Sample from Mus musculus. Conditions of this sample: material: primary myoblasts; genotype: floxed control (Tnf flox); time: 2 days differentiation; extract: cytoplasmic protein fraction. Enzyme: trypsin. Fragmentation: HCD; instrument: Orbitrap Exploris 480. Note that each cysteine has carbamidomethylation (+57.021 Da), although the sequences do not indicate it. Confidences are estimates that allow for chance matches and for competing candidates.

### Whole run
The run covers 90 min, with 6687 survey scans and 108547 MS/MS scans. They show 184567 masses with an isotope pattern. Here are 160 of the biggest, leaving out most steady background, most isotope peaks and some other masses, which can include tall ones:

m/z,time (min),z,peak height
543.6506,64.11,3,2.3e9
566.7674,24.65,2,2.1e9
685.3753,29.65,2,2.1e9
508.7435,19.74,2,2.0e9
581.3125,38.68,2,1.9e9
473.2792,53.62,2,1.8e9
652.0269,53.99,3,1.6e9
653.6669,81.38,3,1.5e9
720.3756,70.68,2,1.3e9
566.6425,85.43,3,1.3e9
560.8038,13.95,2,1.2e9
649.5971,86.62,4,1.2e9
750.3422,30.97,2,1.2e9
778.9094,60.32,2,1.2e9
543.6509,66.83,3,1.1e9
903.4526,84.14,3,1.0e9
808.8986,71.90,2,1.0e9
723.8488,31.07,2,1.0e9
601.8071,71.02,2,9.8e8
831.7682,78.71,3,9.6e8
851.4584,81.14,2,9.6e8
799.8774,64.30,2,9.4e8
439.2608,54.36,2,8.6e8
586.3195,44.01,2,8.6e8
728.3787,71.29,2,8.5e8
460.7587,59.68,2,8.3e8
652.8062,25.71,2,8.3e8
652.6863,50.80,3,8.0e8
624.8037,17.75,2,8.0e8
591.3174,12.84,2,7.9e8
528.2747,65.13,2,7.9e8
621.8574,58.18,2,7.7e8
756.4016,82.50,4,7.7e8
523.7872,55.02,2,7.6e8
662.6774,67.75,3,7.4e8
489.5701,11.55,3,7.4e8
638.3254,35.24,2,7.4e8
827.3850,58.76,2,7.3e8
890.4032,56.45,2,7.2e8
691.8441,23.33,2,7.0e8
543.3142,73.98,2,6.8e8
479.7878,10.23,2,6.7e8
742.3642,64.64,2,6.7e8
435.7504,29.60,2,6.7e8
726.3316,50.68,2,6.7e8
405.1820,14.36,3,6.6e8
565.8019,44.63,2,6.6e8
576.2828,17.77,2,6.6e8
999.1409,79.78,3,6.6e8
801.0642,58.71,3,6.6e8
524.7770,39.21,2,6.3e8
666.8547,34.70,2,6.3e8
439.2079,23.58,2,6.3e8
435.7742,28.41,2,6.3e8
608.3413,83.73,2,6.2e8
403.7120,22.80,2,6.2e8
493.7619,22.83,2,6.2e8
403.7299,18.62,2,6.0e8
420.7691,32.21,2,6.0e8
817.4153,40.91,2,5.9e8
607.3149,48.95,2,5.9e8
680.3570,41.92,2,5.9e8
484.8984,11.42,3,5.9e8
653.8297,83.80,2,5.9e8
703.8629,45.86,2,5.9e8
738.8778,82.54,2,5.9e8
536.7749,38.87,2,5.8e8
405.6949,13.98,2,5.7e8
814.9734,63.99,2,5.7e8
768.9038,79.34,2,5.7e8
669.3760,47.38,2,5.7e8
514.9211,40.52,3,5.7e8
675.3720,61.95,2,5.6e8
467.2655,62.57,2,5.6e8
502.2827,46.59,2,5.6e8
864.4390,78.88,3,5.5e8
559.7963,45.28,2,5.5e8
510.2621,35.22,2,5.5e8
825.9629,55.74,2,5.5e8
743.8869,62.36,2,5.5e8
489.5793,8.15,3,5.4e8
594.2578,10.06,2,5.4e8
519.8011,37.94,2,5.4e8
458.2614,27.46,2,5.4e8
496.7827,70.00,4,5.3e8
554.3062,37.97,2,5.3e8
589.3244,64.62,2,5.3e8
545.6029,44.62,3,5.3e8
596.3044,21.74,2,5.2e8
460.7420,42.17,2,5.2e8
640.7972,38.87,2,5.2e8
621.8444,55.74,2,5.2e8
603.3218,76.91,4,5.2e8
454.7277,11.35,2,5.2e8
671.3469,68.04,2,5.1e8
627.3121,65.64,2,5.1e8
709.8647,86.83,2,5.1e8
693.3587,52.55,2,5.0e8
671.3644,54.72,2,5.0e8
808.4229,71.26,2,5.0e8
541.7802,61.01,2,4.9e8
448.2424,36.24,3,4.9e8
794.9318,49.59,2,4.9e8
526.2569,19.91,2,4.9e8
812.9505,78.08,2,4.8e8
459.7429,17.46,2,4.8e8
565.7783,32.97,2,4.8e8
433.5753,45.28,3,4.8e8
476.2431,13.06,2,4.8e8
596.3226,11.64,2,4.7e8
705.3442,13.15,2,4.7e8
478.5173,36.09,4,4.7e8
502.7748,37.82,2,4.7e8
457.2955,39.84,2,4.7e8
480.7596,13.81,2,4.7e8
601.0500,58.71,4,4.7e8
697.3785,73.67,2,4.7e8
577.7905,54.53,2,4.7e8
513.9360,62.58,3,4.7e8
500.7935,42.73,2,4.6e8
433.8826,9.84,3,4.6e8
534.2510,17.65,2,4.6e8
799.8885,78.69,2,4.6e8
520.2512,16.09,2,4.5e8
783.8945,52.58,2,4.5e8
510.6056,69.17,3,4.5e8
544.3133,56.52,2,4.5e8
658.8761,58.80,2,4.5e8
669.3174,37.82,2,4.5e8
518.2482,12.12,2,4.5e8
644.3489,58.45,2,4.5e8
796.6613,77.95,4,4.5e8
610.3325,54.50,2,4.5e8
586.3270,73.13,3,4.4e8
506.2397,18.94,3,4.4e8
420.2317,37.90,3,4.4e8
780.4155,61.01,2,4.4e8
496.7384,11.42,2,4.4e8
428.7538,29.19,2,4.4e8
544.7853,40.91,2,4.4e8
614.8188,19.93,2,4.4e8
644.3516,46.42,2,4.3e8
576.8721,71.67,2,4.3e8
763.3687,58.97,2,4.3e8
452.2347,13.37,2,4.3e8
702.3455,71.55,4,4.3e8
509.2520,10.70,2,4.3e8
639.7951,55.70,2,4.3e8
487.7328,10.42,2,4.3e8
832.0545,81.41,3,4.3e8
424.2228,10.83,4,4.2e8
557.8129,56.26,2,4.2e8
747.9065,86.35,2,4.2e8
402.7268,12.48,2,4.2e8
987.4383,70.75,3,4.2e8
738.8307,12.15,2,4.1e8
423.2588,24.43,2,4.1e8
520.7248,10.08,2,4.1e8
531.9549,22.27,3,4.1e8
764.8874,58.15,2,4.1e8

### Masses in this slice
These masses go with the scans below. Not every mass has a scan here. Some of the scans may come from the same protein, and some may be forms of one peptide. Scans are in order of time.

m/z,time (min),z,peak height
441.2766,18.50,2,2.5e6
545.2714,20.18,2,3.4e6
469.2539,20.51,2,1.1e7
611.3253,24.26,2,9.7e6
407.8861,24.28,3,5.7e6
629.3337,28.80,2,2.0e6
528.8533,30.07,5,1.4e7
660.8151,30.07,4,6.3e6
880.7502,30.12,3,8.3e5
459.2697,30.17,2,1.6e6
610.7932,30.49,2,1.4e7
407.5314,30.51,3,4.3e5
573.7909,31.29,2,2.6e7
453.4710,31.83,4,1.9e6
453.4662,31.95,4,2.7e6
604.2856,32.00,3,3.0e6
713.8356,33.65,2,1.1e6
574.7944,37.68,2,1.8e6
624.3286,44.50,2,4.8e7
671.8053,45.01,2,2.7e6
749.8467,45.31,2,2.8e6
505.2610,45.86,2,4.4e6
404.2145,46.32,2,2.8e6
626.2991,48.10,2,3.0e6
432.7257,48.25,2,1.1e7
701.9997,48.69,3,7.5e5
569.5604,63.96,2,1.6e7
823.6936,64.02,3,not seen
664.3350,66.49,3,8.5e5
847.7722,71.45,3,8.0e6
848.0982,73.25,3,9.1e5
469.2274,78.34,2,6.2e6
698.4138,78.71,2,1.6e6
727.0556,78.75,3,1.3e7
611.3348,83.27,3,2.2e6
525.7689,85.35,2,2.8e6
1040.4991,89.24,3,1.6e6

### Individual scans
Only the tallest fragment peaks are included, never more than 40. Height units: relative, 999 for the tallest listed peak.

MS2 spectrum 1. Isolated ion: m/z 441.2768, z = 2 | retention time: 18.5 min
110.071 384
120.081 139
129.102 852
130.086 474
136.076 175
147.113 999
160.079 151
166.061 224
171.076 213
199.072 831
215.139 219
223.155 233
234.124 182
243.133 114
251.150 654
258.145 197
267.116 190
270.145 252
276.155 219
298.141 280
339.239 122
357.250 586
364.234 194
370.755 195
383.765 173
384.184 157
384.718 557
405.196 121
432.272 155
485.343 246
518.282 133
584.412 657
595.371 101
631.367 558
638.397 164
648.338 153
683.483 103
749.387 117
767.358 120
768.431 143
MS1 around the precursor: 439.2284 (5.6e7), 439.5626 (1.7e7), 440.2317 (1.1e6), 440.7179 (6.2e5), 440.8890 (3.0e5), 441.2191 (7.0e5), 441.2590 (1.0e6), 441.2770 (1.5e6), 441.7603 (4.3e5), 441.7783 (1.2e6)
Peak labels: 129.102 (y1-H2O), 130.086 (y1-NH3), 147.113 (y1), 171.076 (a2), 199.072 (b2), 270.145 (a3), 298.141 (b3), 339.239 (y3-H2O), 357.250 (y3), 370.755 (y7²⁺), 432.272 (precursor-H2O²⁺), 485.343 (y4), 584.412 (y5), 683.483 (y6)
Call: [Delta:H(2)C(2)]-DGVVKPLK
Confidence: 85%

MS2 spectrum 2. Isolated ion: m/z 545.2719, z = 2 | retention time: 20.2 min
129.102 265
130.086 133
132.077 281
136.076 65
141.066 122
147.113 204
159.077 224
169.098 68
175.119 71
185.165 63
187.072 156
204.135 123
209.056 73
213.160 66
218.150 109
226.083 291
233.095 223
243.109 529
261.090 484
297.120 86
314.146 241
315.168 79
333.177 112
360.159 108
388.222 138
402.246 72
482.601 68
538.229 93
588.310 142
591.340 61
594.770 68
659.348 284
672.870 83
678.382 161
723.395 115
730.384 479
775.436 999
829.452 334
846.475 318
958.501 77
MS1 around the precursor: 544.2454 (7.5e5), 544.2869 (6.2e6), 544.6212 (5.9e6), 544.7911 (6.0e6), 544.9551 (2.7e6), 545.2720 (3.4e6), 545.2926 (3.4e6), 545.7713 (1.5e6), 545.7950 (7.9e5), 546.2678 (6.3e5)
Peak labels: 175.119 (y1), 233.095 (a2), 261.090 (b2), 360.159 (b3), 402.246 (y3), 588.310 (y5), 659.348 (y6), 730.384 (y7), 829.452 (y8), 958.501 (y9)
Call: MEVAAADVQR
Confidence: 99%

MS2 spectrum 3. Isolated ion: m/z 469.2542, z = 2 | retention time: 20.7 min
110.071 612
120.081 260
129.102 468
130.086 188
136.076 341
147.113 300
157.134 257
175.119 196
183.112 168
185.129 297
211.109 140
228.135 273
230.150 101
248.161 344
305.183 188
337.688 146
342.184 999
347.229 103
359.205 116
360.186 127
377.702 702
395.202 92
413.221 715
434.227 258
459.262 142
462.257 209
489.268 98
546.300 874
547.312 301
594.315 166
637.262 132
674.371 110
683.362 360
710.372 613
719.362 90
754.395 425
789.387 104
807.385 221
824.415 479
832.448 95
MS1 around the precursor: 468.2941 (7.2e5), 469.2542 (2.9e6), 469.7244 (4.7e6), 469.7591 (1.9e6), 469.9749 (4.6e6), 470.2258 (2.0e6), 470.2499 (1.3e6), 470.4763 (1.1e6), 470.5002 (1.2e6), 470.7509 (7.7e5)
Peak labels: 129.102 (y1-H2O), 130.086 (y1-NH3), 136.076 (imm(Y)), 147.113 (y1), 211.109 (b2-NH3), 228.135 (b2), 230.150 (y2-H2O), 248.161 (y2), 305.183 (y3), 434.227 (y4), 547.312 (y5), 710.372 (y6), 807.385 (y7-NH3), 824.415 (y7)
Call: LNYIEGTK
Confidence: 99%
Likely interfering peptide: NKEDQYEHLDAADVTK, charge 4, m/z 469.72; its peaks: 347.229 (y3), 462.257 (y4), 719.362 (y7), 832.448 (y8)

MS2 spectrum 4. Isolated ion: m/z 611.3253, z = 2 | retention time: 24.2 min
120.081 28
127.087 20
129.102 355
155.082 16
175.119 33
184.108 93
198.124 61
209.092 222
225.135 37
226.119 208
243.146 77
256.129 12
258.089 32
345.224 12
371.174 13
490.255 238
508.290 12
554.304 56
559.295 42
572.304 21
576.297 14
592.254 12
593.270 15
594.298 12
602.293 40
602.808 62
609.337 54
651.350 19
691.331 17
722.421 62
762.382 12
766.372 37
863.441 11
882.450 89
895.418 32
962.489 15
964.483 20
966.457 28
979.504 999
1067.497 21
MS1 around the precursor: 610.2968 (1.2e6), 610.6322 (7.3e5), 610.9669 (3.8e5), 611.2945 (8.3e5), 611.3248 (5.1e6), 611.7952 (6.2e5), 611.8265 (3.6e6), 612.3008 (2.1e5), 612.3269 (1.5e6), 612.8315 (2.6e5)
Peak labels: 175.119 (y1), 225.135 (b2-H2O), 226.119 (b2-NH3), 243.146 (b2), 258.089 (internal PC), 345.224 (y3), 371.174 (internal PCI), 490.255 (y8²⁺), 508.290 (y4), 554.304 (y9²⁺), 602.808 (precursor-NH3²⁺), 609.337 (y5), 722.421 (y6), 882.450 (y7), 979.504 (y8)
Call: NKPCITYGLR
Confidence: 99%
Likely interfering peptide: KTCTTVAFTQVNSEDK, charge 3, m/z 610.30; its peaks: 592.254 (y5), 691.331 (y6), 762.382 (b7), 1067.497 (y9)

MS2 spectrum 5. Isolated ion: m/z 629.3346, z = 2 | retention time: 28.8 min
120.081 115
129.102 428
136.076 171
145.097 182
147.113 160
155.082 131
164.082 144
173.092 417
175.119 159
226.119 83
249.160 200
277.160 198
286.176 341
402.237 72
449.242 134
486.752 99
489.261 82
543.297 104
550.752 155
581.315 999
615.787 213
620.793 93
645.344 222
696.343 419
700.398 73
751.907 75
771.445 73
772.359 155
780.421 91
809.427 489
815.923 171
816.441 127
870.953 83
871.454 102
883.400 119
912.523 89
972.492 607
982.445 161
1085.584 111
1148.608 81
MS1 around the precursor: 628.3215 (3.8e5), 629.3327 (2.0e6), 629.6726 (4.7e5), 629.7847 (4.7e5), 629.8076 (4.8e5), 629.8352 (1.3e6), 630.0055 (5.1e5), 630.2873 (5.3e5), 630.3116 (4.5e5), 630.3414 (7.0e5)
Peak labels: 136.076 (imm(Y)), 145.097 (a2), 155.082 (b2-H2O), 173.092 (b2), 175.119 (y1), 286.176 (b3), 449.242 (b4), 486.752 (y8²⁺), 543.297 (y9²⁺), 581.315 (y5), 696.343 (y6), 809.427 (y7), 972.492 (y8), 1085.584 (y9)
Call: TAIYIDPATHR
Confidence: 99%

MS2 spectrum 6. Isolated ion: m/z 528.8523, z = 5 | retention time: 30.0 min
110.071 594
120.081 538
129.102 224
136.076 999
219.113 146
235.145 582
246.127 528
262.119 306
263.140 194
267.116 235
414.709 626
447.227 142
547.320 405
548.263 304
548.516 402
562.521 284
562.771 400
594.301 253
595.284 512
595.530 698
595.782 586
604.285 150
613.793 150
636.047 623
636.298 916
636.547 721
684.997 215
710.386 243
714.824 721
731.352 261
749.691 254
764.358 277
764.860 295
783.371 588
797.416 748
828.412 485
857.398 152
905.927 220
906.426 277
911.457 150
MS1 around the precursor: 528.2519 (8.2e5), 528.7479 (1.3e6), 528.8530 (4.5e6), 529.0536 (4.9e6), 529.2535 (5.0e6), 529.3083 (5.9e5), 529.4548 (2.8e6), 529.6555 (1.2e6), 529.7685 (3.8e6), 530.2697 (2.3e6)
Peak labels: 110.071 (imm(H)), 120.081 (imm(F)), 136.076 (imm(Y)), 235.145 (a2), 262.119 (internal FN), 263.140 (b2), 414.709 (y7²⁺), 548.263 (b10-H2O²⁺), 594.301 (y5), 604.285 (y15³⁺), 613.793 (y10²⁺), 684.997 (y18³⁺), 714.824 (y12²⁺), 731.352 (y6), 749.691 (y20³⁺), 764.358 (y13²⁺), 764.860 (y13²⁺ iso1), 828.412 (y7), 857.398 (y14²⁺), 905.927 (y15²⁺), 906.426 (y15²⁺ iso1)
Call: VYMGHGGKPWVSDFNHPHYQAGR
Confidence: 99%

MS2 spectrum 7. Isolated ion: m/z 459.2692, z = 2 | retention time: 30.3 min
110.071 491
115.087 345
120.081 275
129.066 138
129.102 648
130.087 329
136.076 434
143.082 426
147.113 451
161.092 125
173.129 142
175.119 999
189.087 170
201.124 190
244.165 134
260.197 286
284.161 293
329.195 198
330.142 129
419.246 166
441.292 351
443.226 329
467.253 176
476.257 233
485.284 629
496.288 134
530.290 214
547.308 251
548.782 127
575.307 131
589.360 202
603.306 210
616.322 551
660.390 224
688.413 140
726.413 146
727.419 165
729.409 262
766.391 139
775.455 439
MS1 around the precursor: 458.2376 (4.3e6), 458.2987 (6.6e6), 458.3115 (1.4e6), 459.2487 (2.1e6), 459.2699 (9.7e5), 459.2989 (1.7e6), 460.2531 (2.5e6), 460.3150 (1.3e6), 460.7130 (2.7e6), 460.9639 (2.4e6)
Peak labels: 115.087 (a2), 129.102 (y1-H2O), 130.087 (y1-NH3), 143.082 (b2), 147.113 (y1), 589.360 (y5), 775.455 (y7)
Call: AASVDLITK
Confidence: 98%

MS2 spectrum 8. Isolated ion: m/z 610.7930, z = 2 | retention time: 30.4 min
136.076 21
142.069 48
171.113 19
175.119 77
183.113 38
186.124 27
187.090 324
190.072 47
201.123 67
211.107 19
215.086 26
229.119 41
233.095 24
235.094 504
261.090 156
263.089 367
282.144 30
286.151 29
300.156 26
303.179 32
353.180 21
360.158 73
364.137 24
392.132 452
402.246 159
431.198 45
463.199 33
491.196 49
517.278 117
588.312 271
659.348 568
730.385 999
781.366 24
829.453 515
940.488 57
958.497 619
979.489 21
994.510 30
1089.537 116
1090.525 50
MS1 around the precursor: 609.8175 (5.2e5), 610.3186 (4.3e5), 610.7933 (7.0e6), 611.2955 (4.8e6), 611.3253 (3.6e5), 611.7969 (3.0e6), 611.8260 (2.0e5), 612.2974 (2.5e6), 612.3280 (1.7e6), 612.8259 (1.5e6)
Against scan 2, the neutral mass is about 131.04 Da heavier. The peaks in common include that scan's y1, y3, y5, y6, y7, y8 and y9. Moved by the same mass: scan 2's b2 to 392.132 (b3 here), b3 to 491.196 (b4 here).
Peak labels: 171.113 (internal VA), 175.119 (y1), 201.123 (internal EV-CO), 211.107 (internal EV-H2O), 229.119 (internal EV), 233.095 (internal ME-CO), 235.094 (a2), 261.090 (internal ME), 263.089 (b2), 282.144 (internal EVA-H2O), 286.151 (y2-NH3), 300.156 (internal EVA), 303.179 (y2), 360.158 (internal MEV), 364.137 (a3), 392.132 (b3), 402.246 (y3), 431.198 (internal MEVA), 491.196 (b4), 517.278 (y4), 588.312 (y5), 659.348 (y6), 730.385 (y7), 829.453 (y8), 940.488 (y9-H2O), 958.497 (y9), 1089.537 (y10)
Call: MMEVAAADVQR
Confidence: 99%

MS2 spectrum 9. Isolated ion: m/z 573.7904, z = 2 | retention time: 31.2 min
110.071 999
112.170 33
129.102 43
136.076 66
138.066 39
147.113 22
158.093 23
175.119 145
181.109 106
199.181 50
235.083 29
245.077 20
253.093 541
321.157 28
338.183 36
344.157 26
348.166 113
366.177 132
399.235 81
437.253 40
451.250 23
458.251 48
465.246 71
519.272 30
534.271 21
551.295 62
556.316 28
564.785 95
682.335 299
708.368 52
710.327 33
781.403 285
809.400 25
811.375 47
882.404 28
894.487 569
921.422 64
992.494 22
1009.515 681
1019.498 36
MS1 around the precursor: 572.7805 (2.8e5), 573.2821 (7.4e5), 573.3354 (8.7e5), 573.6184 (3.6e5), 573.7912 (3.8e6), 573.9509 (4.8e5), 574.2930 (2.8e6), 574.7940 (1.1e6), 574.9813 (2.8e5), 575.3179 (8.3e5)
Peak labels: 110.071 (imm(H)), 136.076 (imm(Y)), 158.093 (y1-NH3), 175.119 (y1), 235.083 (b2-H2O), 253.093 (b2), 321.157 (y2-NH3), 338.183 (y2), 348.166 (b3-H2O), 366.177 (b3), 437.253 (y3), 465.246 (b4), 534.271 (y4-NH3), 551.295 (y4), 564.785 (precursor-H2O²⁺), 682.335 (y5), 710.327 (b6), 781.403 (y6), 809.400 (b7), 894.487 (y7), 992.494 (y8-NH3), 1009.515 (y8)
Call: HDLVMNVYR
Confidence: 99%
Likely interfering peptide: RELPPDQAEYCIAR, charge 3, m/z 573.29; its peaks: 399.235 (b3), 519.272 (y4), 708.368 (b6), 811.375 (y6)

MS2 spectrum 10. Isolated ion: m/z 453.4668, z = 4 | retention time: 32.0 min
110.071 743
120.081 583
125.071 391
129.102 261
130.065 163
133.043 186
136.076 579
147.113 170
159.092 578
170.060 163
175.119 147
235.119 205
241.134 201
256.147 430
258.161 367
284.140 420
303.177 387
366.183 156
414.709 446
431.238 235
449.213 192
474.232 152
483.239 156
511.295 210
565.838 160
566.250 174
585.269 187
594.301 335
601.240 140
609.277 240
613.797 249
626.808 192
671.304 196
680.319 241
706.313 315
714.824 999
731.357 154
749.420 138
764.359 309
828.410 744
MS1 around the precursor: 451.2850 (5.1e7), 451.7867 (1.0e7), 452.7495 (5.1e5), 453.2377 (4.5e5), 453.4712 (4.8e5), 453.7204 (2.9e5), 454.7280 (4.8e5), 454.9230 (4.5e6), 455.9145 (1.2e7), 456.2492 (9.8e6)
Relative to scan 6, this peptide measures about 829.39 Da lighter. Recurring here: that scan's y5, y6, y7, y7²⁺, y10²⁺, y12²⁺ and y13²⁺.
Peak labels: 110.071 (imm(H)), 120.081 (imm(F)), 136.076 (imm(Y)), 159.092 (imm(W)), 175.119 (y1), 235.119 (internal HP), 256.147 (a2), 284.140 (b2), 303.177 (y3), 366.183 (y6²⁺), 414.709 (y7²⁺), 431.238 (y4), 449.213 (precursor-NH3⁴⁺), 483.239 (y8²⁺), 585.269 (b5), 594.301 (y5), 609.277 (b10²⁺), 613.797 (y10²⁺), 671.304 (y11²⁺), 706.313 (y12-NH3²⁺), 714.824 (y12²⁺), 731.357 (y6), 764.359 (y13²⁺), 828.410 (y7)
Call: PWVSDFNHPHYQAGR
Confidence: 99%

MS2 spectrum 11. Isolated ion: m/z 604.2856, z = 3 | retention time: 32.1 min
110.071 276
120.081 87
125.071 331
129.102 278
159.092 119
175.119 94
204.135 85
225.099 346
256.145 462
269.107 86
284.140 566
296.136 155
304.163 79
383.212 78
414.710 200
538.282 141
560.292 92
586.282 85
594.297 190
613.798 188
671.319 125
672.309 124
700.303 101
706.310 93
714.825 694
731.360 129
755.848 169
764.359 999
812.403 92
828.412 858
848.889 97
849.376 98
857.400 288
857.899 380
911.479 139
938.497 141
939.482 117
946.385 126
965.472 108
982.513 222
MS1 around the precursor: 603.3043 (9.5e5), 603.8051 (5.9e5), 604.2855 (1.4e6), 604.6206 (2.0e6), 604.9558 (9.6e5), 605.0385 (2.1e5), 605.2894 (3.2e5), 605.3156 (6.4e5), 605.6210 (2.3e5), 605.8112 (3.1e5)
Same neutral mass as scan 10, at another charge and at about the same time. Recurring here: that scan's y1, y5, y6, y7, y7²⁺, y10²⁺, y12²⁺ and y13²⁺.
Peak labels: 110.071 (imm(H)), 120.081 (imm(F)), 159.092 (imm(W)), 175.119 (y1), 256.145 (a2), 284.140 (b2), 383.212 (b3), 414.710 (y7²⁺), 594.297 (y5), 613.798 (y10²⁺), 706.310 (y12-NH3²⁺), 714.825 (y12²⁺), 731.360 (y6), 755.848 (y13-NH3²⁺), 764.359 (y13²⁺), 828.412 (y7), 848.889 (y14-NH3²⁺), 857.400 (y14²⁺), 857.899 (y14²⁺ iso1), 965.472 (y8)
Call: PWVSDFNHPHYQAGR
Confidence: 99%

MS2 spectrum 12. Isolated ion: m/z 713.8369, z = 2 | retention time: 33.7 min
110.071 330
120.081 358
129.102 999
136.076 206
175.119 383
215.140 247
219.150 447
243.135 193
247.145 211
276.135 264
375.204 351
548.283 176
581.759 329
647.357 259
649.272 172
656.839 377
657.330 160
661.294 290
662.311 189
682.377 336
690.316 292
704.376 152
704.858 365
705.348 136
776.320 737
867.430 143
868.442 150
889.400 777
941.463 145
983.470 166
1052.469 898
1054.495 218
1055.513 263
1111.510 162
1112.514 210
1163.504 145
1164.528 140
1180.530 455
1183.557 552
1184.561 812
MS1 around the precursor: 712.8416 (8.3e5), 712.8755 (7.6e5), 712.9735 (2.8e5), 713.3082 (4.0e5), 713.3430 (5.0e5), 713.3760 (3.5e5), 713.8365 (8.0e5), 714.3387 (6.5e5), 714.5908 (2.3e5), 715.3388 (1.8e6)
Peak labels: 120.081 (imm(F)), 136.076 (imm(Y)), 175.119 (y1), 219.150 (a2), 247.145 (b2), 276.135 (internal FQ), 375.204 (b3), 581.759 (y9-H2O²⁺), 661.294 (y5), 776.320 (y6), 889.400 (y7), 1052.469 (y8), 1163.504 (y9-NH3), 1180.530 (y9)
Call: VFQYIDENQDR
Confidence: 99%

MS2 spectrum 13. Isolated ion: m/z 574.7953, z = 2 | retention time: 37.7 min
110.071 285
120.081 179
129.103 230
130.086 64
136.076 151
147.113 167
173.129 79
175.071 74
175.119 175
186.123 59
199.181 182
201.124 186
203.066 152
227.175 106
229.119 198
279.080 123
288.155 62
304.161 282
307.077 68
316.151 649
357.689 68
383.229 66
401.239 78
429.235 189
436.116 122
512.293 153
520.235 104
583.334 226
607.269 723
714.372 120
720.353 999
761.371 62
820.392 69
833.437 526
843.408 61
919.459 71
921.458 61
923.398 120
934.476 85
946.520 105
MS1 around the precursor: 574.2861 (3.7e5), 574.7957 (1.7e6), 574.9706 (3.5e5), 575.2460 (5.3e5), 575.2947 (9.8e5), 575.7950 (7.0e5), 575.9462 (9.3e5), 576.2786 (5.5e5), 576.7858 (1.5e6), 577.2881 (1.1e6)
Peak labels: 173.129 (internal LS-CO), 175.071 (a2), 175.119 (y1), 199.181 (internal LL-CO), 201.124 (internal LS), 203.066 (b2), 227.175 (internal LL), 229.119 (internal DL), 288.155 (a3), 304.161 (y2), 316.151 (b3), 401.239 (a4), 429.235 (b4), 520.235 (y4), 607.269 (y5), 720.353 (y6), 833.437 (y7), 946.520 (y8)
Call: SDLLLSTDER
Confidence: 99%

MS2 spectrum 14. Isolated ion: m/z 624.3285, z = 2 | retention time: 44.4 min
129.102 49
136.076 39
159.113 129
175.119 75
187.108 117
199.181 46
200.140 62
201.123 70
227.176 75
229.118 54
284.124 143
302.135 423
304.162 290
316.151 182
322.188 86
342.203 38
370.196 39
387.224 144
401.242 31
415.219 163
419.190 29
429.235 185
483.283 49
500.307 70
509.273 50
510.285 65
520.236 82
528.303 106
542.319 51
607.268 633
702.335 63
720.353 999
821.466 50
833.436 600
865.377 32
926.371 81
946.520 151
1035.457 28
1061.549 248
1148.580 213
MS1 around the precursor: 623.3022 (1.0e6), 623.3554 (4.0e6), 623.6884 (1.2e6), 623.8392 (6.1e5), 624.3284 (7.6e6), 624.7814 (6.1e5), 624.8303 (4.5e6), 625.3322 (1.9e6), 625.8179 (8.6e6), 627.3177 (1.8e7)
Compared with scan 13, the neutral mass is about 99.07 Da heavier. Shared peaks include scan 13's y1, y2, y4, y5, y6, y7 and y8. Moved by the same mass: scan 13's b2 to 302.135 (b3 here), b3 to 415.219 (b4 here), b4 to 528.303 (b5 here).
Peak labels: 159.113 (a2), 175.119 (y1), 187.108 (b2), 199.181 (internal LL-CO), 201.123 (internal LS), 227.176 (internal LL), 229.118 (internal DL), 284.124 (b3-H2O), 302.135 (b3), 304.162 (y2), 316.151 (internal SDL), 342.203 (internal DLL), 387.224 (a4), 415.219 (b4), 419.190 (y3), 429.235 (internal SDLL), 500.307 (a5), 520.236 (y4), 528.303 (b5), 607.268 (y5), 720.353 (y6), 833.436 (y7), 946.520 (y8), 1061.549 (y9), 1148.580 (y10)
Call: VSDLLLSTDER
Confidence: 99%

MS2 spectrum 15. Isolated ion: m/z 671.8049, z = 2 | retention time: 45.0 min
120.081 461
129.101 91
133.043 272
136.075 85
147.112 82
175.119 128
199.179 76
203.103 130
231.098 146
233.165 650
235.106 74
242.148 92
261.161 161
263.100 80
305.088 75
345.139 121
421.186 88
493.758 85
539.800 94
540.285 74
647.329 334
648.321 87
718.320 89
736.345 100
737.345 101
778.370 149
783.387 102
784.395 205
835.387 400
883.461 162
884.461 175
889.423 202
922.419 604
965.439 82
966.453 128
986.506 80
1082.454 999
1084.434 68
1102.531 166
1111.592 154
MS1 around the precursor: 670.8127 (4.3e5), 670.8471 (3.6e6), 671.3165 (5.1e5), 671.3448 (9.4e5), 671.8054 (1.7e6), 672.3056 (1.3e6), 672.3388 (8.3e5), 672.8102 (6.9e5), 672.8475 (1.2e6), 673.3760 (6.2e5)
Peak labels: 120.081 (imm(F)), 133.043 (imm(C(cam))), 175.119 (y1), 233.165 (a2), 261.161 (b2), 421.186 (b3), 647.329 (y5), 778.370 (y6), 835.387 (y7), 922.419 (y8), 1082.454 (y9)
Call: FICSGMGTQWR
Confidence: 99%

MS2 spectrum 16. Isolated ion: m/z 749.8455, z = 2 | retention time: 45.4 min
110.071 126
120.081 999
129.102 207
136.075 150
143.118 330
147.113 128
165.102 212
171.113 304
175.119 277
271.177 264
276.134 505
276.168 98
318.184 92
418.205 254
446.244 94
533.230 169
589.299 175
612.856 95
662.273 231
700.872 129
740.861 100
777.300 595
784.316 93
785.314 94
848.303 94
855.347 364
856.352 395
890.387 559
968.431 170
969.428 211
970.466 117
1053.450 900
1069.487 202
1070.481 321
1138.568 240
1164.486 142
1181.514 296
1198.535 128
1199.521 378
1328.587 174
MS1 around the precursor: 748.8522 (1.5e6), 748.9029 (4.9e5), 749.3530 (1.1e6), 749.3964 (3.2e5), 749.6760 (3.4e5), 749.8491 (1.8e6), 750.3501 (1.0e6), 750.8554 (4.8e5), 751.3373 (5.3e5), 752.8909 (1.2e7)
Peak labels: 120.081 (imm(F)), 136.075 (imm(Y)), 143.118 (a2), 171.113 (b2), 175.119 (y1), 276.134 (internal FQ), 318.184 (b3), 418.205 (y3), 446.244 (b4), 533.230 (y4), 662.273 (y5), 777.300 (y6), 890.387 (y7), 1053.450 (y8), 1164.486 (y9-NH3), 1181.514 (y9), 1328.587 (y10)
Call: AVFQYIDEN[Deamidated]QDR
Confidence: 99%

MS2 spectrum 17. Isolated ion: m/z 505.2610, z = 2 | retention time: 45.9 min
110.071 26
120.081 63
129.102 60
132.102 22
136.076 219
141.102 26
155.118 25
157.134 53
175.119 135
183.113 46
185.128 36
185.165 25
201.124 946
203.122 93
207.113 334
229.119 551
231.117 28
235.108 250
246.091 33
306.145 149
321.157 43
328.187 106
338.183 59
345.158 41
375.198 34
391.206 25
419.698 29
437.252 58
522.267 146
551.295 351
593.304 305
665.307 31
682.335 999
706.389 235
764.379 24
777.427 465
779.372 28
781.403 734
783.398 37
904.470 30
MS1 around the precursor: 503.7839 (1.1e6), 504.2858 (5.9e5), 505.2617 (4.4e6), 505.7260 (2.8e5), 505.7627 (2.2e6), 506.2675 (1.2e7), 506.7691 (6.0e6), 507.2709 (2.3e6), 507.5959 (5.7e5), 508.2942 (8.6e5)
Relative to scan 9, this peptide measures about 137.06 Da lighter. Shared peaks include scan 9's y1, y2, y3, y4, y5 and y6. Shifted by that mass: scan 9's b3 to 229.119 (b2 here), b4 to 328.187 (b3 here).
Peak labels: 136.076 (imm(Y)), 175.119 (y1), 201.124 (a2), 203.122 (internal VM-CO), 229.119 (b2), 231.117 (internal VM), 246.091 (internal MN), 321.157 (y2-NH3), 328.187 (b3), 338.183 (y2), 345.158 (internal VMN), 391.206 (y6²⁺), 437.252 (y3), 551.295 (y4), 665.307 (y5-NH3), 682.335 (y5), 764.379 (y6-NH3), 781.403 (y6)
Call: DLVMNVYR
Confidence: 99%

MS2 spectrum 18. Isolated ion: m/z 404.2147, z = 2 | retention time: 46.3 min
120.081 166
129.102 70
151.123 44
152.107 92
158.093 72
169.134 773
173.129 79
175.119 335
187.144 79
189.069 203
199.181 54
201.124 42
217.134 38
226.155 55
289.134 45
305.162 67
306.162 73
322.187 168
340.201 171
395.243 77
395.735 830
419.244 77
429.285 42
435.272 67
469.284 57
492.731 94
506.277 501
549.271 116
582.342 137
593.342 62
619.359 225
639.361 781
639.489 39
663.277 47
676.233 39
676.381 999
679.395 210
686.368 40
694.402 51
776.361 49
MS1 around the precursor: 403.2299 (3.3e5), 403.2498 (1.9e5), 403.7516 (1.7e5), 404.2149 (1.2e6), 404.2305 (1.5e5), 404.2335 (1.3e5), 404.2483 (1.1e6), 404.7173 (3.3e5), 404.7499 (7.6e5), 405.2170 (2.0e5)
Peak labels: 158.093 (y1-NH3), 175.119 (y1), 189.069 (b2), 289.134 (y2-NH3), 306.162 (y2), 419.244 (y3), 506.277 (y4), 619.359 (y5), 676.381 (y6)
Call: MGLSLMR
Confidence: 99%

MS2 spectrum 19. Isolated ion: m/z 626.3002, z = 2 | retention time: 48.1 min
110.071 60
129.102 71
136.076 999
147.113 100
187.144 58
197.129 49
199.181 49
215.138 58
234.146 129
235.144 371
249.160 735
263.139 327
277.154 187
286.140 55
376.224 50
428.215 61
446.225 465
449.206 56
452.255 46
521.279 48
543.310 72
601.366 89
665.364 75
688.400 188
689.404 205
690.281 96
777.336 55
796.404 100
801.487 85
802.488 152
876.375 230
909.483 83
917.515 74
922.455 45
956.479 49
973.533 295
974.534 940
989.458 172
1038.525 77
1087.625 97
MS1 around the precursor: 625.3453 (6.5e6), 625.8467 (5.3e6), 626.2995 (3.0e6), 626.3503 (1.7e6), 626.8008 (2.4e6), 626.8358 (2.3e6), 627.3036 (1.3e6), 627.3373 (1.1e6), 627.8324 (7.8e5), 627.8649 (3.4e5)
Peak labels: 129.102 (y1-H2O), 136.076 (imm(Y)), 147.113 (y1), 234.146 (y2), 235.144 (a2), 249.160 (internal YL-CO), 263.139 (b2), 277.154 (internal YL), 376.224 (b3), 428.215 (y4-H2O), 446.225 (y4), 876.375 (y7), 989.458 (y8)
Call: VYLWEDPN[Deamidated]SK
Confidence: 98%

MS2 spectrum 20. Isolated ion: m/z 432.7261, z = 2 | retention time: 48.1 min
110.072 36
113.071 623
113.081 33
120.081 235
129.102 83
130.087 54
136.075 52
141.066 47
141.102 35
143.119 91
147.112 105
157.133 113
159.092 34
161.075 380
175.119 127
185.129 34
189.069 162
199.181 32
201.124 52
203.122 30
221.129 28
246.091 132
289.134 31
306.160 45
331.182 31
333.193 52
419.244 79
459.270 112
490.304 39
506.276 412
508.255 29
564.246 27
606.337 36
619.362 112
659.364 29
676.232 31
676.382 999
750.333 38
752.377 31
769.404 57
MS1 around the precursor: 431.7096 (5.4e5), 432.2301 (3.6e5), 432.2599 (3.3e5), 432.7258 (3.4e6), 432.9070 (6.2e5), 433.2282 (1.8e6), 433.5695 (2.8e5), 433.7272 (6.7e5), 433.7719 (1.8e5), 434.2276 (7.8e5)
Against scan 18, this peptide measures about 57.02 Da heavier. The peaks in common include scan 18's y1, y2, y3, y4, y5 and y6. Moved by the same mass: that scan's b2 to 246.091 (b3 here).
Peak labels: 161.075 (a2), 175.119 (y1), 189.069 (b2), 201.124 (internal LS), 246.091 (b3), 289.134 (y2-NH3), 306.160 (y2), 419.244 (y3), 506.276 (y4), 619.362 (y5), 676.382 (y6)
Call: GMGLSLMR
Confidence: 99%

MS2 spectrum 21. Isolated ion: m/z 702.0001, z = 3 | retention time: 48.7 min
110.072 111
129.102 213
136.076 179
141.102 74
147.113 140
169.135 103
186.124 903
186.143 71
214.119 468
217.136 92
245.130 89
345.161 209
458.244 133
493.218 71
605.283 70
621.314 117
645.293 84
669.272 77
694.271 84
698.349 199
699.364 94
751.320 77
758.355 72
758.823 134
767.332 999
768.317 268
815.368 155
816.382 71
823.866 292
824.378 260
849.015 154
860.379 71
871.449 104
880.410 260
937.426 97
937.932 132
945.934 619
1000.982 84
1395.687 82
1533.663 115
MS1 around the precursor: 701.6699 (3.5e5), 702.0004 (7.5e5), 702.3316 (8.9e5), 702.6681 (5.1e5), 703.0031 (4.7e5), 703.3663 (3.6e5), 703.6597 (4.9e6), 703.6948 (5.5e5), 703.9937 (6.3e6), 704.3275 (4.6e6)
Peak labels: 110.072 (imm(H)), 129.102 (y1-H2O), 147.113 (y1), 186.124 (a2), 214.119 (b2), 217.136 (internal ML-CO), 245.130 (internal ML), 345.161 (b3), 458.244 (b4), 493.218 (y9²⁺), 605.283 (y5), 669.272 (y13²⁺), 758.823 (y15-NH3²⁺), 767.332 (y15²⁺), 815.368 (y16-NH3²⁺), 823.866 (y16²⁺), 880.410 (y17²⁺), 937.426 (y18-NH3²⁺), 937.932 (y18-NH3²⁺ iso1), 945.934 (y18²⁺), 1533.663 (y15)
Call: NVMLLPVGSADDGAHSQNEK + a sodium ion in place of a proton (+21.982 Da) (site open)
Confidence: 40%

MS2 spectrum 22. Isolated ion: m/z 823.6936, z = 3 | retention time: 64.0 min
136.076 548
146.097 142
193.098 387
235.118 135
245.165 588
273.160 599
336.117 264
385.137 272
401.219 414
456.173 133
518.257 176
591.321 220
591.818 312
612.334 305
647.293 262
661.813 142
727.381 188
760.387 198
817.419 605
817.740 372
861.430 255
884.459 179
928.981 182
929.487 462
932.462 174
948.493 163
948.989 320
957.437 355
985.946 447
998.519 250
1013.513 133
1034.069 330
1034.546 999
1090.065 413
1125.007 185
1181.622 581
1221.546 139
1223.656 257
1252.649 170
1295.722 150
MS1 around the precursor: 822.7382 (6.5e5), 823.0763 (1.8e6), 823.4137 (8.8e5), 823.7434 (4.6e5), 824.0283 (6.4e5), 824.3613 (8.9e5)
Peak labels: 136.076 (imm(Y)), 193.098 (a2), 336.117 (b3), 518.257 (y5), 647.293 (y6), 760.387 (y7), 861.430 (y8), 932.462 (y9), 957.437 (y17²⁺), 985.946 (y18²⁺), 1125.007 (y20²⁺)
Call: GYDYGPQFQGICEATLEGEQGK with a sodium ion in place of a proton (+21.982 Da) (unlocalised)
Confidence: 40%

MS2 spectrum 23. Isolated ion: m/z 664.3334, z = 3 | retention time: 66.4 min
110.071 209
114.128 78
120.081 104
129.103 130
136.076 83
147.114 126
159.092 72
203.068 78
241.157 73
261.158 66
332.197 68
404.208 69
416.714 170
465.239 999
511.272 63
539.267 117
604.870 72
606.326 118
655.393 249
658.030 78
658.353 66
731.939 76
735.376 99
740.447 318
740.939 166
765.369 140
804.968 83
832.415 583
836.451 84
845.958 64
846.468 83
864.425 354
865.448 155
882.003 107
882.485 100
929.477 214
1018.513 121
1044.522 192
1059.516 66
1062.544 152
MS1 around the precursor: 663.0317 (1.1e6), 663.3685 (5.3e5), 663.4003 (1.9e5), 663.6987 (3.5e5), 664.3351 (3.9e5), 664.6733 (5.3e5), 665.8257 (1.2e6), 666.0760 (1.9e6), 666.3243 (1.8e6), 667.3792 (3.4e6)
Peak labels: nothing assigned
Call: unknown

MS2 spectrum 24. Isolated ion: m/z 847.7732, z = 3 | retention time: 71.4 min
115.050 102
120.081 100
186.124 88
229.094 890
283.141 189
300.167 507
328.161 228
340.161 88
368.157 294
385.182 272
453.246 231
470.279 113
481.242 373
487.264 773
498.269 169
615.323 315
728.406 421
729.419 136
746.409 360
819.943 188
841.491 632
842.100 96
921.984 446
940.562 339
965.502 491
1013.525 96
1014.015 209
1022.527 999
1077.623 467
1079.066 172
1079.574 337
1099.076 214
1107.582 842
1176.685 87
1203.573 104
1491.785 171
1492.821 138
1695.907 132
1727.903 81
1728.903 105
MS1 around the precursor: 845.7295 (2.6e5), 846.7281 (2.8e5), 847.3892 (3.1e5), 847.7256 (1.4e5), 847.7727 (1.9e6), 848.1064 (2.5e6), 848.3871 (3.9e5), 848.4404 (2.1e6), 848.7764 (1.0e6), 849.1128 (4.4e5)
Peak labels: 115.050 (b2), 120.081 (imm(F)), 229.094 (b3), 300.167 (a4), 328.161 (b4), 340.161 (internal QPN), 368.157 (b5-NH3), 385.182 (b5), 453.246 (internal LQPN), 481.242 (b6-NH3), 487.264 (y4), 498.269 (b6), 615.323 (y5), 728.406 (y6), 746.409 (y14²⁺), 819.943 (y15²⁺), 841.491 (y7), 842.100 (precursor-NH3³⁺), 921.984 (y17²⁺), 940.562 (y8), 965.502 (y18²⁺), 1013.525 (y19-H2O²⁺), 1014.015 (y19-NH3²⁺), 1022.527 (y19²⁺), 1077.623 (y9), 1079.066 (y20²⁺), 1079.574 (y20²⁺ iso1), 1099.076 (y21-NH3²⁺), 1107.582 (y21²⁺), 1176.685 (y10), 1491.785 (y14), 1695.907 (y16)
Call: GGNVGINSFGFGGSNVHVILQPNTR
Confidence: 99%

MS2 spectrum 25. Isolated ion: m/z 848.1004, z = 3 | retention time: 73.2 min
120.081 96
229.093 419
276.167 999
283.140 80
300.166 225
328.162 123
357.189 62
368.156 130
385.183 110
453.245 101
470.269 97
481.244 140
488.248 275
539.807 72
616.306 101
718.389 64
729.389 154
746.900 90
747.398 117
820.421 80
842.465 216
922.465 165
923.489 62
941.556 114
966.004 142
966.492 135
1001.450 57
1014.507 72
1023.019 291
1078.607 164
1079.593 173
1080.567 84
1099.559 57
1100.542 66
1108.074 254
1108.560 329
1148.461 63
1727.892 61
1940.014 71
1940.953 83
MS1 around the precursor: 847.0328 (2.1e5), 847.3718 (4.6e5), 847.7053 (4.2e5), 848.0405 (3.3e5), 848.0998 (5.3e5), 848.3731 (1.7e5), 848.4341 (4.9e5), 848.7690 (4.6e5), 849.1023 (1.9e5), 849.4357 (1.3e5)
Against scan 24, the neutral mass is about 0.98 Da heavier. The peaks in common include scan 24's b3, b4 and b5. Shifted by that mass: that scan's y4 to 488.248, y5 to 616.306, y6 to 729.389, y7 to 842.465, y8 to 941.556.
Peak labels: 120.081 (imm(F)), 229.093 (b3), 276.167 (y2), 300.166 (a4), 328.162 (b4), 357.189 (a5), 368.156 (b5-NH3), 385.183 (b5), 481.244 (b6-NH3), 488.248 (y4), 539.807 (y9²⁺), 616.306 (y5), 718.389 (y13²⁺), 729.389 (y6), 746.900 (y14²⁺), 747.398 (y14²⁺ iso1), 820.421 (y15²⁺), 842.465 (y7), 922.465 (y17²⁺), 941.556 (y8), 966.004 (y18²⁺), 1014.507 (y19-NH3²⁺), 1023.019 (y19²⁺), 1078.607 (y9), 1099.559 (y21-NH3²⁺), 1108.074 (y21²⁺)
Call: GGNVGINSFGFGGSNVHVILQPN[Deamidated]TR
Confidence: 99%

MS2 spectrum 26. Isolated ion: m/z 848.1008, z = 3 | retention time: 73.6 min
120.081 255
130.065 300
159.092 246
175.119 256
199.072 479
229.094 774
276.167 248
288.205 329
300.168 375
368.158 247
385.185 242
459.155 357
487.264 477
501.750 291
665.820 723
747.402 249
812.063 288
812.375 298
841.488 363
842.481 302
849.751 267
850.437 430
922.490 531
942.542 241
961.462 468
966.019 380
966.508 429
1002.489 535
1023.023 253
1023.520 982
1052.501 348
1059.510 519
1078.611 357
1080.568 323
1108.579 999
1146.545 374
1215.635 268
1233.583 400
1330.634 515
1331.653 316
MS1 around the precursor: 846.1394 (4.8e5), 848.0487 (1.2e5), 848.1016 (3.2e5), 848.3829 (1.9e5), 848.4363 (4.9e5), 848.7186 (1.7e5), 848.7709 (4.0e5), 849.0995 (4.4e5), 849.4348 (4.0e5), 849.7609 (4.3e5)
Peak labels: 120.081 (imm(F)), 175.119 (y1), 229.094 (b3), 276.167 (y2), 368.158 (b5-NH3), 385.185 (b5), 487.264 (y4), 842.481 (y7), 922.490 (y17²⁺), 1023.023 (y19²⁺), 1078.611 (y9), 1146.545 (b13-H2O), 1233.583 (b14-H2O)
Call: GGNVGINSFGFGGSNVHVILQ[Deamidated]PNTR
Confidence: 45%
Other contenders: GGNVGINSFGFGGSN[Deamidated]VHVILQPNTR 30%; GGNVGINSFGFGGSNVHVILQPN[Deamidated]TR 5%
Positional isomers that this scan does not fully resolve.

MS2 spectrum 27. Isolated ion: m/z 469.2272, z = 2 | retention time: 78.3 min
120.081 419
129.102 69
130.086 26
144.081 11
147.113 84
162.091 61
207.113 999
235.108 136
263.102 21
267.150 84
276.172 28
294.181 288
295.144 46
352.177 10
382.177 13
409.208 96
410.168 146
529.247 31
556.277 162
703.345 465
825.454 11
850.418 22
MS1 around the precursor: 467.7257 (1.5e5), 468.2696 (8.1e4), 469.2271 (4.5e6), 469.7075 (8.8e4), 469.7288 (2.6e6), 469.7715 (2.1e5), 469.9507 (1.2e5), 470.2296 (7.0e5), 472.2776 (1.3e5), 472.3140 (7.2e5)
Peak labels: 120.081 (imm(F)), 129.102 (y1-H2O), 130.086 (y1-NH3), 147.113 (y1), 207.113 (a2), 235.108 (b2), 263.102 (internal FD), 267.150 (internal FF-CO), 276.172 (y2-H2O), 294.181 (y2), 295.144 (internal FF), 352.177 (y5²⁺), 382.177 (b3), 409.208 (y3), 529.247 (b4), 556.277 (y4), 703.345 (y5), 850.418 (y6)
Call: SFFFDFK
Confidence: 99%

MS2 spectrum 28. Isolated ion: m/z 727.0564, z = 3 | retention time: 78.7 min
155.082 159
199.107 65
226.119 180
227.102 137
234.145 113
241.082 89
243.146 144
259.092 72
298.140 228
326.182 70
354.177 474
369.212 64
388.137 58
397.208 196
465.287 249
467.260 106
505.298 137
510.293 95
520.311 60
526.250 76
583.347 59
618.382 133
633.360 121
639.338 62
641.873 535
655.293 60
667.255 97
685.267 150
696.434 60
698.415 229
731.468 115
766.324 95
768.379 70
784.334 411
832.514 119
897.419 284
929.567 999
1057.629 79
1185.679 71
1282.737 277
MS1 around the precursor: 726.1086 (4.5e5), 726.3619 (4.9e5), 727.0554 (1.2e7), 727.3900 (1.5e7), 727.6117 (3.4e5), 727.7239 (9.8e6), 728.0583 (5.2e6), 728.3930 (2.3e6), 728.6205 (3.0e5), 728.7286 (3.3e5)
Peak labels: 155.082 (internal PG), 199.107 (internal PT), 226.119 (internal QP), 227.102 (internal EP), 234.145 (y2), 241.082 (b2-H2O), 259.092 (b2), 298.140 (internal PEA), 354.177 (internal PGAQ), 388.137 (b3), 397.208 (internal PEAV), 465.287 (y9²⁺), 505.298 (y5), 510.293 (internal PEAVL), 520.311 (y10-H2O²⁺), 583.347 (internal PTLISA), 618.382 (y6), 633.360 (y13-NH3²⁺), 641.873 (y13²⁺), 667.255 (b6-H2O), 685.267 (b6), 698.415 (y14²⁺), 731.468 (y7), 766.324 (b7-H2O), 784.334 (b7), 832.514 (y8), 897.419 (b8), 929.567 (y9), 1057.629 (y10), 1185.679 (y12), 1282.737 (y13)
Call: EEEPEAVLPGAQPTLISAISK
Confidence: 99%

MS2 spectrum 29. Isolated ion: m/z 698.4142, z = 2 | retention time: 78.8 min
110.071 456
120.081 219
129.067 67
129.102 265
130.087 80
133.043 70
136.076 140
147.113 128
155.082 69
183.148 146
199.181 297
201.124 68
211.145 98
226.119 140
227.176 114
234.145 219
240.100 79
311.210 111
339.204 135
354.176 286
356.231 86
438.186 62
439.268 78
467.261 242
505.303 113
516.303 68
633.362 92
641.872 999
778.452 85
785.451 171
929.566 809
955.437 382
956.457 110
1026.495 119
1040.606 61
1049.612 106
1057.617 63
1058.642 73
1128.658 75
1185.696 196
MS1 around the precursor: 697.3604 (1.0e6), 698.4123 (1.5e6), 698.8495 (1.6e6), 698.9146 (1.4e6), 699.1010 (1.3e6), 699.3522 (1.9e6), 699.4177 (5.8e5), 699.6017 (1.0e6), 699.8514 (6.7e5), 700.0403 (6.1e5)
Compared with scan 28, this peptide measures about 783.33 Da lighter. Shared peaks include scan 28's y2, y5, y9, y10, y12 and y13²⁺.
Peak labels: 129.067 (internal GA), 129.102 (y1-H2O), 130.087 (y1-NH3), 147.113 (y1), 155.082 (internal PG), 183.148 (a2), 199.181 (internal LI-CO), 201.124 (internal IS), 211.145 (b2), 226.119 (internal QP), 227.176 (internal LI), 234.145 (y2), 311.210 (a4), 339.204 (b4), 354.176 (internal PGAQ), 439.268 (a5), 467.261 (b5), 505.303 (y5), 633.362 (y13-NH3²⁺), 641.872 (y13²⁺), 778.452 (b8), 929.566 (y9), 1040.606 (y10-NH3), 1049.612 (b11), 1057.617 (y10), 1128.658 (y11), 1185.696 (y12)
Call: LPGAQPTLISAISK
Confidence: 99%

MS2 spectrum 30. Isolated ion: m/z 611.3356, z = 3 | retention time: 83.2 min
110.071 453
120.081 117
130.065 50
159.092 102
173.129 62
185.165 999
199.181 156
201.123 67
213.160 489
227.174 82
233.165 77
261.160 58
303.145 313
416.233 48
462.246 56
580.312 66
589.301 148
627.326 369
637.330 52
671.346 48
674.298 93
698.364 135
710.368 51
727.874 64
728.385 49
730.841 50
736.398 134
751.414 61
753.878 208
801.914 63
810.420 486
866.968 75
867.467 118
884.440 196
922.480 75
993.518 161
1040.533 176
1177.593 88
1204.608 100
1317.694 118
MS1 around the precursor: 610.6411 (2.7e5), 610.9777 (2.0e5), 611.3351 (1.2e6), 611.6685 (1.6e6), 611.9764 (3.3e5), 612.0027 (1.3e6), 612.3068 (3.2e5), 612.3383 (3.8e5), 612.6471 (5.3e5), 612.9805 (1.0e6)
Peak labels: 110.071 (imm(H)), 120.081 (imm(F)), 159.092 (imm(W)), 173.129 (internal LS-CO), 185.165 (a2), 199.181 (internal LL-CO), 201.123 (internal LS), 213.160 (b2), 227.174 (internal LL), 303.145 (y2), 416.233 (y3), 462.246 (internal PNLH), 589.301 (y10²⁺), 627.326 (y5), 698.364 (y6), 710.368 (y12²⁺), 753.878 (y13²⁺), 801.914 (y14-NH3²⁺), 810.420 (y14²⁺), 866.968 (y15²⁺), 867.467 (y15²⁺ iso1), 884.440 (y7), 1040.533 (y9), 1177.593 (y10)
Call: VLLSLEHGVWAPNLHF
Confidence: 99%

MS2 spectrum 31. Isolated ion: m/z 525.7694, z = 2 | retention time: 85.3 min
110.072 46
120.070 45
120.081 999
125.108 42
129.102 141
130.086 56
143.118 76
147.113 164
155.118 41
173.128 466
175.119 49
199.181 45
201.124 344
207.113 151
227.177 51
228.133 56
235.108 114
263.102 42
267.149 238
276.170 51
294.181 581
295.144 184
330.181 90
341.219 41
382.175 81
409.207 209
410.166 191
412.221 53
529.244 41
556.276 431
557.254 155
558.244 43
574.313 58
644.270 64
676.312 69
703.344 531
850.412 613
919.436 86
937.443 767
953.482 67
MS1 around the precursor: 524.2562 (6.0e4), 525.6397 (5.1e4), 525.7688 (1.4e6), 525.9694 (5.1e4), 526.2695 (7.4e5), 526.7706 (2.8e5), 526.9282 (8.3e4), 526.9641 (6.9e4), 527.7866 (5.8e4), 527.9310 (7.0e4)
Compared with scan 27, the neutral mass is about 113.08 Da heavier. Shared peaks include that scan's y1, y2, y3, y4, y5 and y6.
Peak labels: 120.081 (imm(F)), 129.102 (y1-H2O), 130.086 (y1-NH3), 147.113 (y1), 173.128 (a2), 201.124 (b2), 207.113 (internal SF-CO), 235.108 (internal SF), 263.102 (internal FD), 267.149 (internal FF-CO), 276.170 (y2-H2O), 294.181 (y2), 295.144 (internal FF), 330.181 (b3-H2O), 382.175 (internal SFF), 409.207 (y3), 529.244 (internal SFFF), 556.276 (y4), 703.344 (y5), 850.412 (y6), 919.436 (y7-H2O), 937.443 (y7)
Call: LSFFFDFK
Confidence: 99%

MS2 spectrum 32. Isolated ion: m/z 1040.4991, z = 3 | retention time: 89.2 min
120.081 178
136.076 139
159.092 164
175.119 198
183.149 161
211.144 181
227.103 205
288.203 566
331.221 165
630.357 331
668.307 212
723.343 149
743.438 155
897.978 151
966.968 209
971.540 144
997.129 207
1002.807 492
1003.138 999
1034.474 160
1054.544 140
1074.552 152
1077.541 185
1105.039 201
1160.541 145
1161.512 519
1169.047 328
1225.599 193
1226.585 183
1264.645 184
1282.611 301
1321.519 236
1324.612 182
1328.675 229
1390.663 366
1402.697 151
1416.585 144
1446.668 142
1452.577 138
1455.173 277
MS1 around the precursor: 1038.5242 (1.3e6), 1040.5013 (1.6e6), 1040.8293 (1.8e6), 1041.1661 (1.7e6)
Peak labels: 120.081 (imm(F)), 159.092 (imm(W)), 175.119 (y1), 183.149 (a2), 211.144 (b2), 331.221 (y2), 668.307 (y12²⁺), 966.968 (y17²⁺), 1002.807 (y26³⁺), 1003.138 (y26³⁺ iso1), 1034.474 (precursor-H2O³⁺), 1105.039 (y19²⁺), 1160.541 (y20-NH3²⁺), 1169.047 (y20²⁺), 1225.599 (y21²⁺), 1282.611 (y22²⁺), 1390.663 (y24²⁺), 1446.668 (y25-NH3²⁺), 1455.173 (y25²⁺)
Call: LPESENLQEFWANLIGGVDMVTDDDRR
Confidence: 90%

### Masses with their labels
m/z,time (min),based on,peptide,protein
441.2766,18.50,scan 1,[Delta:H(2)C(2)]-DGVVKPLK,Fasn
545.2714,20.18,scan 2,MEVAAADVQR,Cndp2
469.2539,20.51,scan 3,LNYIEGTK,Cndp2
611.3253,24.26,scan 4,NKPCITYGLR,Cndp2
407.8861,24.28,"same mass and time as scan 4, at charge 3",NKPCITYGLR,Cndp2
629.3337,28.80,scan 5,TAIYIDPATHR,Fasn
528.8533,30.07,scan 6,VYMGHGGKPWVSDFNHPHYQAGR,Cndp2
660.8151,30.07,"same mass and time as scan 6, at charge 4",VYMGHGGKPWVSDFNHPHYQAGR,Cndp2
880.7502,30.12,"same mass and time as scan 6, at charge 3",VYMGHGGKPWVSDFNHPHYQAGR,Cndp2
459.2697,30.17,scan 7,AASVDLITK,Fasn
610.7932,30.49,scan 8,MMEVAAADVQR,Cndp2
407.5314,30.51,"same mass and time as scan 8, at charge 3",MMEVAAADVQR,Cndp2
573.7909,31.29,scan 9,HDLVMNVYR,Fasn
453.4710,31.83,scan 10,PWVSDFNHPHYQAGR,Cndp2
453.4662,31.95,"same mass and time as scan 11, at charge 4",PWVSDFNHPHYQAGR,Cndp2
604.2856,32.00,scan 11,PWVSDFNHPHYQAGR,Cndp2
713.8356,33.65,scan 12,VFQYIDENQDR,Cndp2
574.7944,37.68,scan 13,SDLLLSTDER,Fasn
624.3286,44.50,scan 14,VSDLLLSTDER,Fasn
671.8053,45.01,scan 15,FICSGMGTQWR,Fasn
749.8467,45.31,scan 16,AVFQYIDEN[Deamidated]QDR,Cndp2
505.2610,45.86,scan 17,DLVMNVYR,Fasn
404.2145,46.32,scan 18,MGLSLMR,Fasn
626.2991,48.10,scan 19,VYLWEDPN[Deamidated]SK,Fasn
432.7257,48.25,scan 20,GMGLSLMR,Fasn
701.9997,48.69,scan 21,"NVMLLPVGSADDGAHSQNEK plus a sodium ion in place of a proton (+21.982 Da), site not determined (only a guess)","Cndp2, if the peptide is right"
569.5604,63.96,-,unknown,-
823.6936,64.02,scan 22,GYDYGPQFQGICEATLEGEQGK with a sodium ion in place of a proton (+21.982 Da) (unlocalised) (only a guess),"Fasn, if the peptide is right"
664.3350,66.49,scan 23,unknown,-
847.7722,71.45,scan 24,GGNVGINSFGFGGSNVHVILQPNTR,Fasn
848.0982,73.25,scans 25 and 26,GGNVGINSFGFGGSNVHVILQPN[Deamidated]TR,Fasn
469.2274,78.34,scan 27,SFFFDFK,Fasn
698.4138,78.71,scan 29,LPGAQPTLISAISK,Fasn
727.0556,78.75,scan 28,EEEPEAVLPGAQPTLISAISK,Fasn
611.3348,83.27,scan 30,VLLSLEHGVWAPNLHF,Fasn
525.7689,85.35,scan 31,LSFFFDFK,Fasn
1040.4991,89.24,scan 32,LPESENLQEFWANLIGGVDMVTDDDRR,Fasn

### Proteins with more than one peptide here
- Scans 1, 5, 7, 9, 13, 14, 15, 17, 18, 19, 20, 24, 25, 27, 28, 29, 30, 31 and 32: 18 peptides of Fatty acid synthase (Fasn, P19096). These scans cover residues 13-39, 144-151, 344-359, 385-409, 494-512, 534-544, 958-967, 1054-1064, 1492-1500, 1813-1820, 1851-1871 and 2391-2399 of its 2504 residues. Scans 22 and 26 may belong here too.
- Scans 2, 3, 4, 6, 8, 10, 11, 12 and 16: 8 peptides of Cytosolic non-specific dipeptidase (Cndp2, Q9D1A2). These scans cover residues 6-17, 44-54, 202-211, 376-398 and 454-461 of its 475 residues. Scan 21 may belong here too.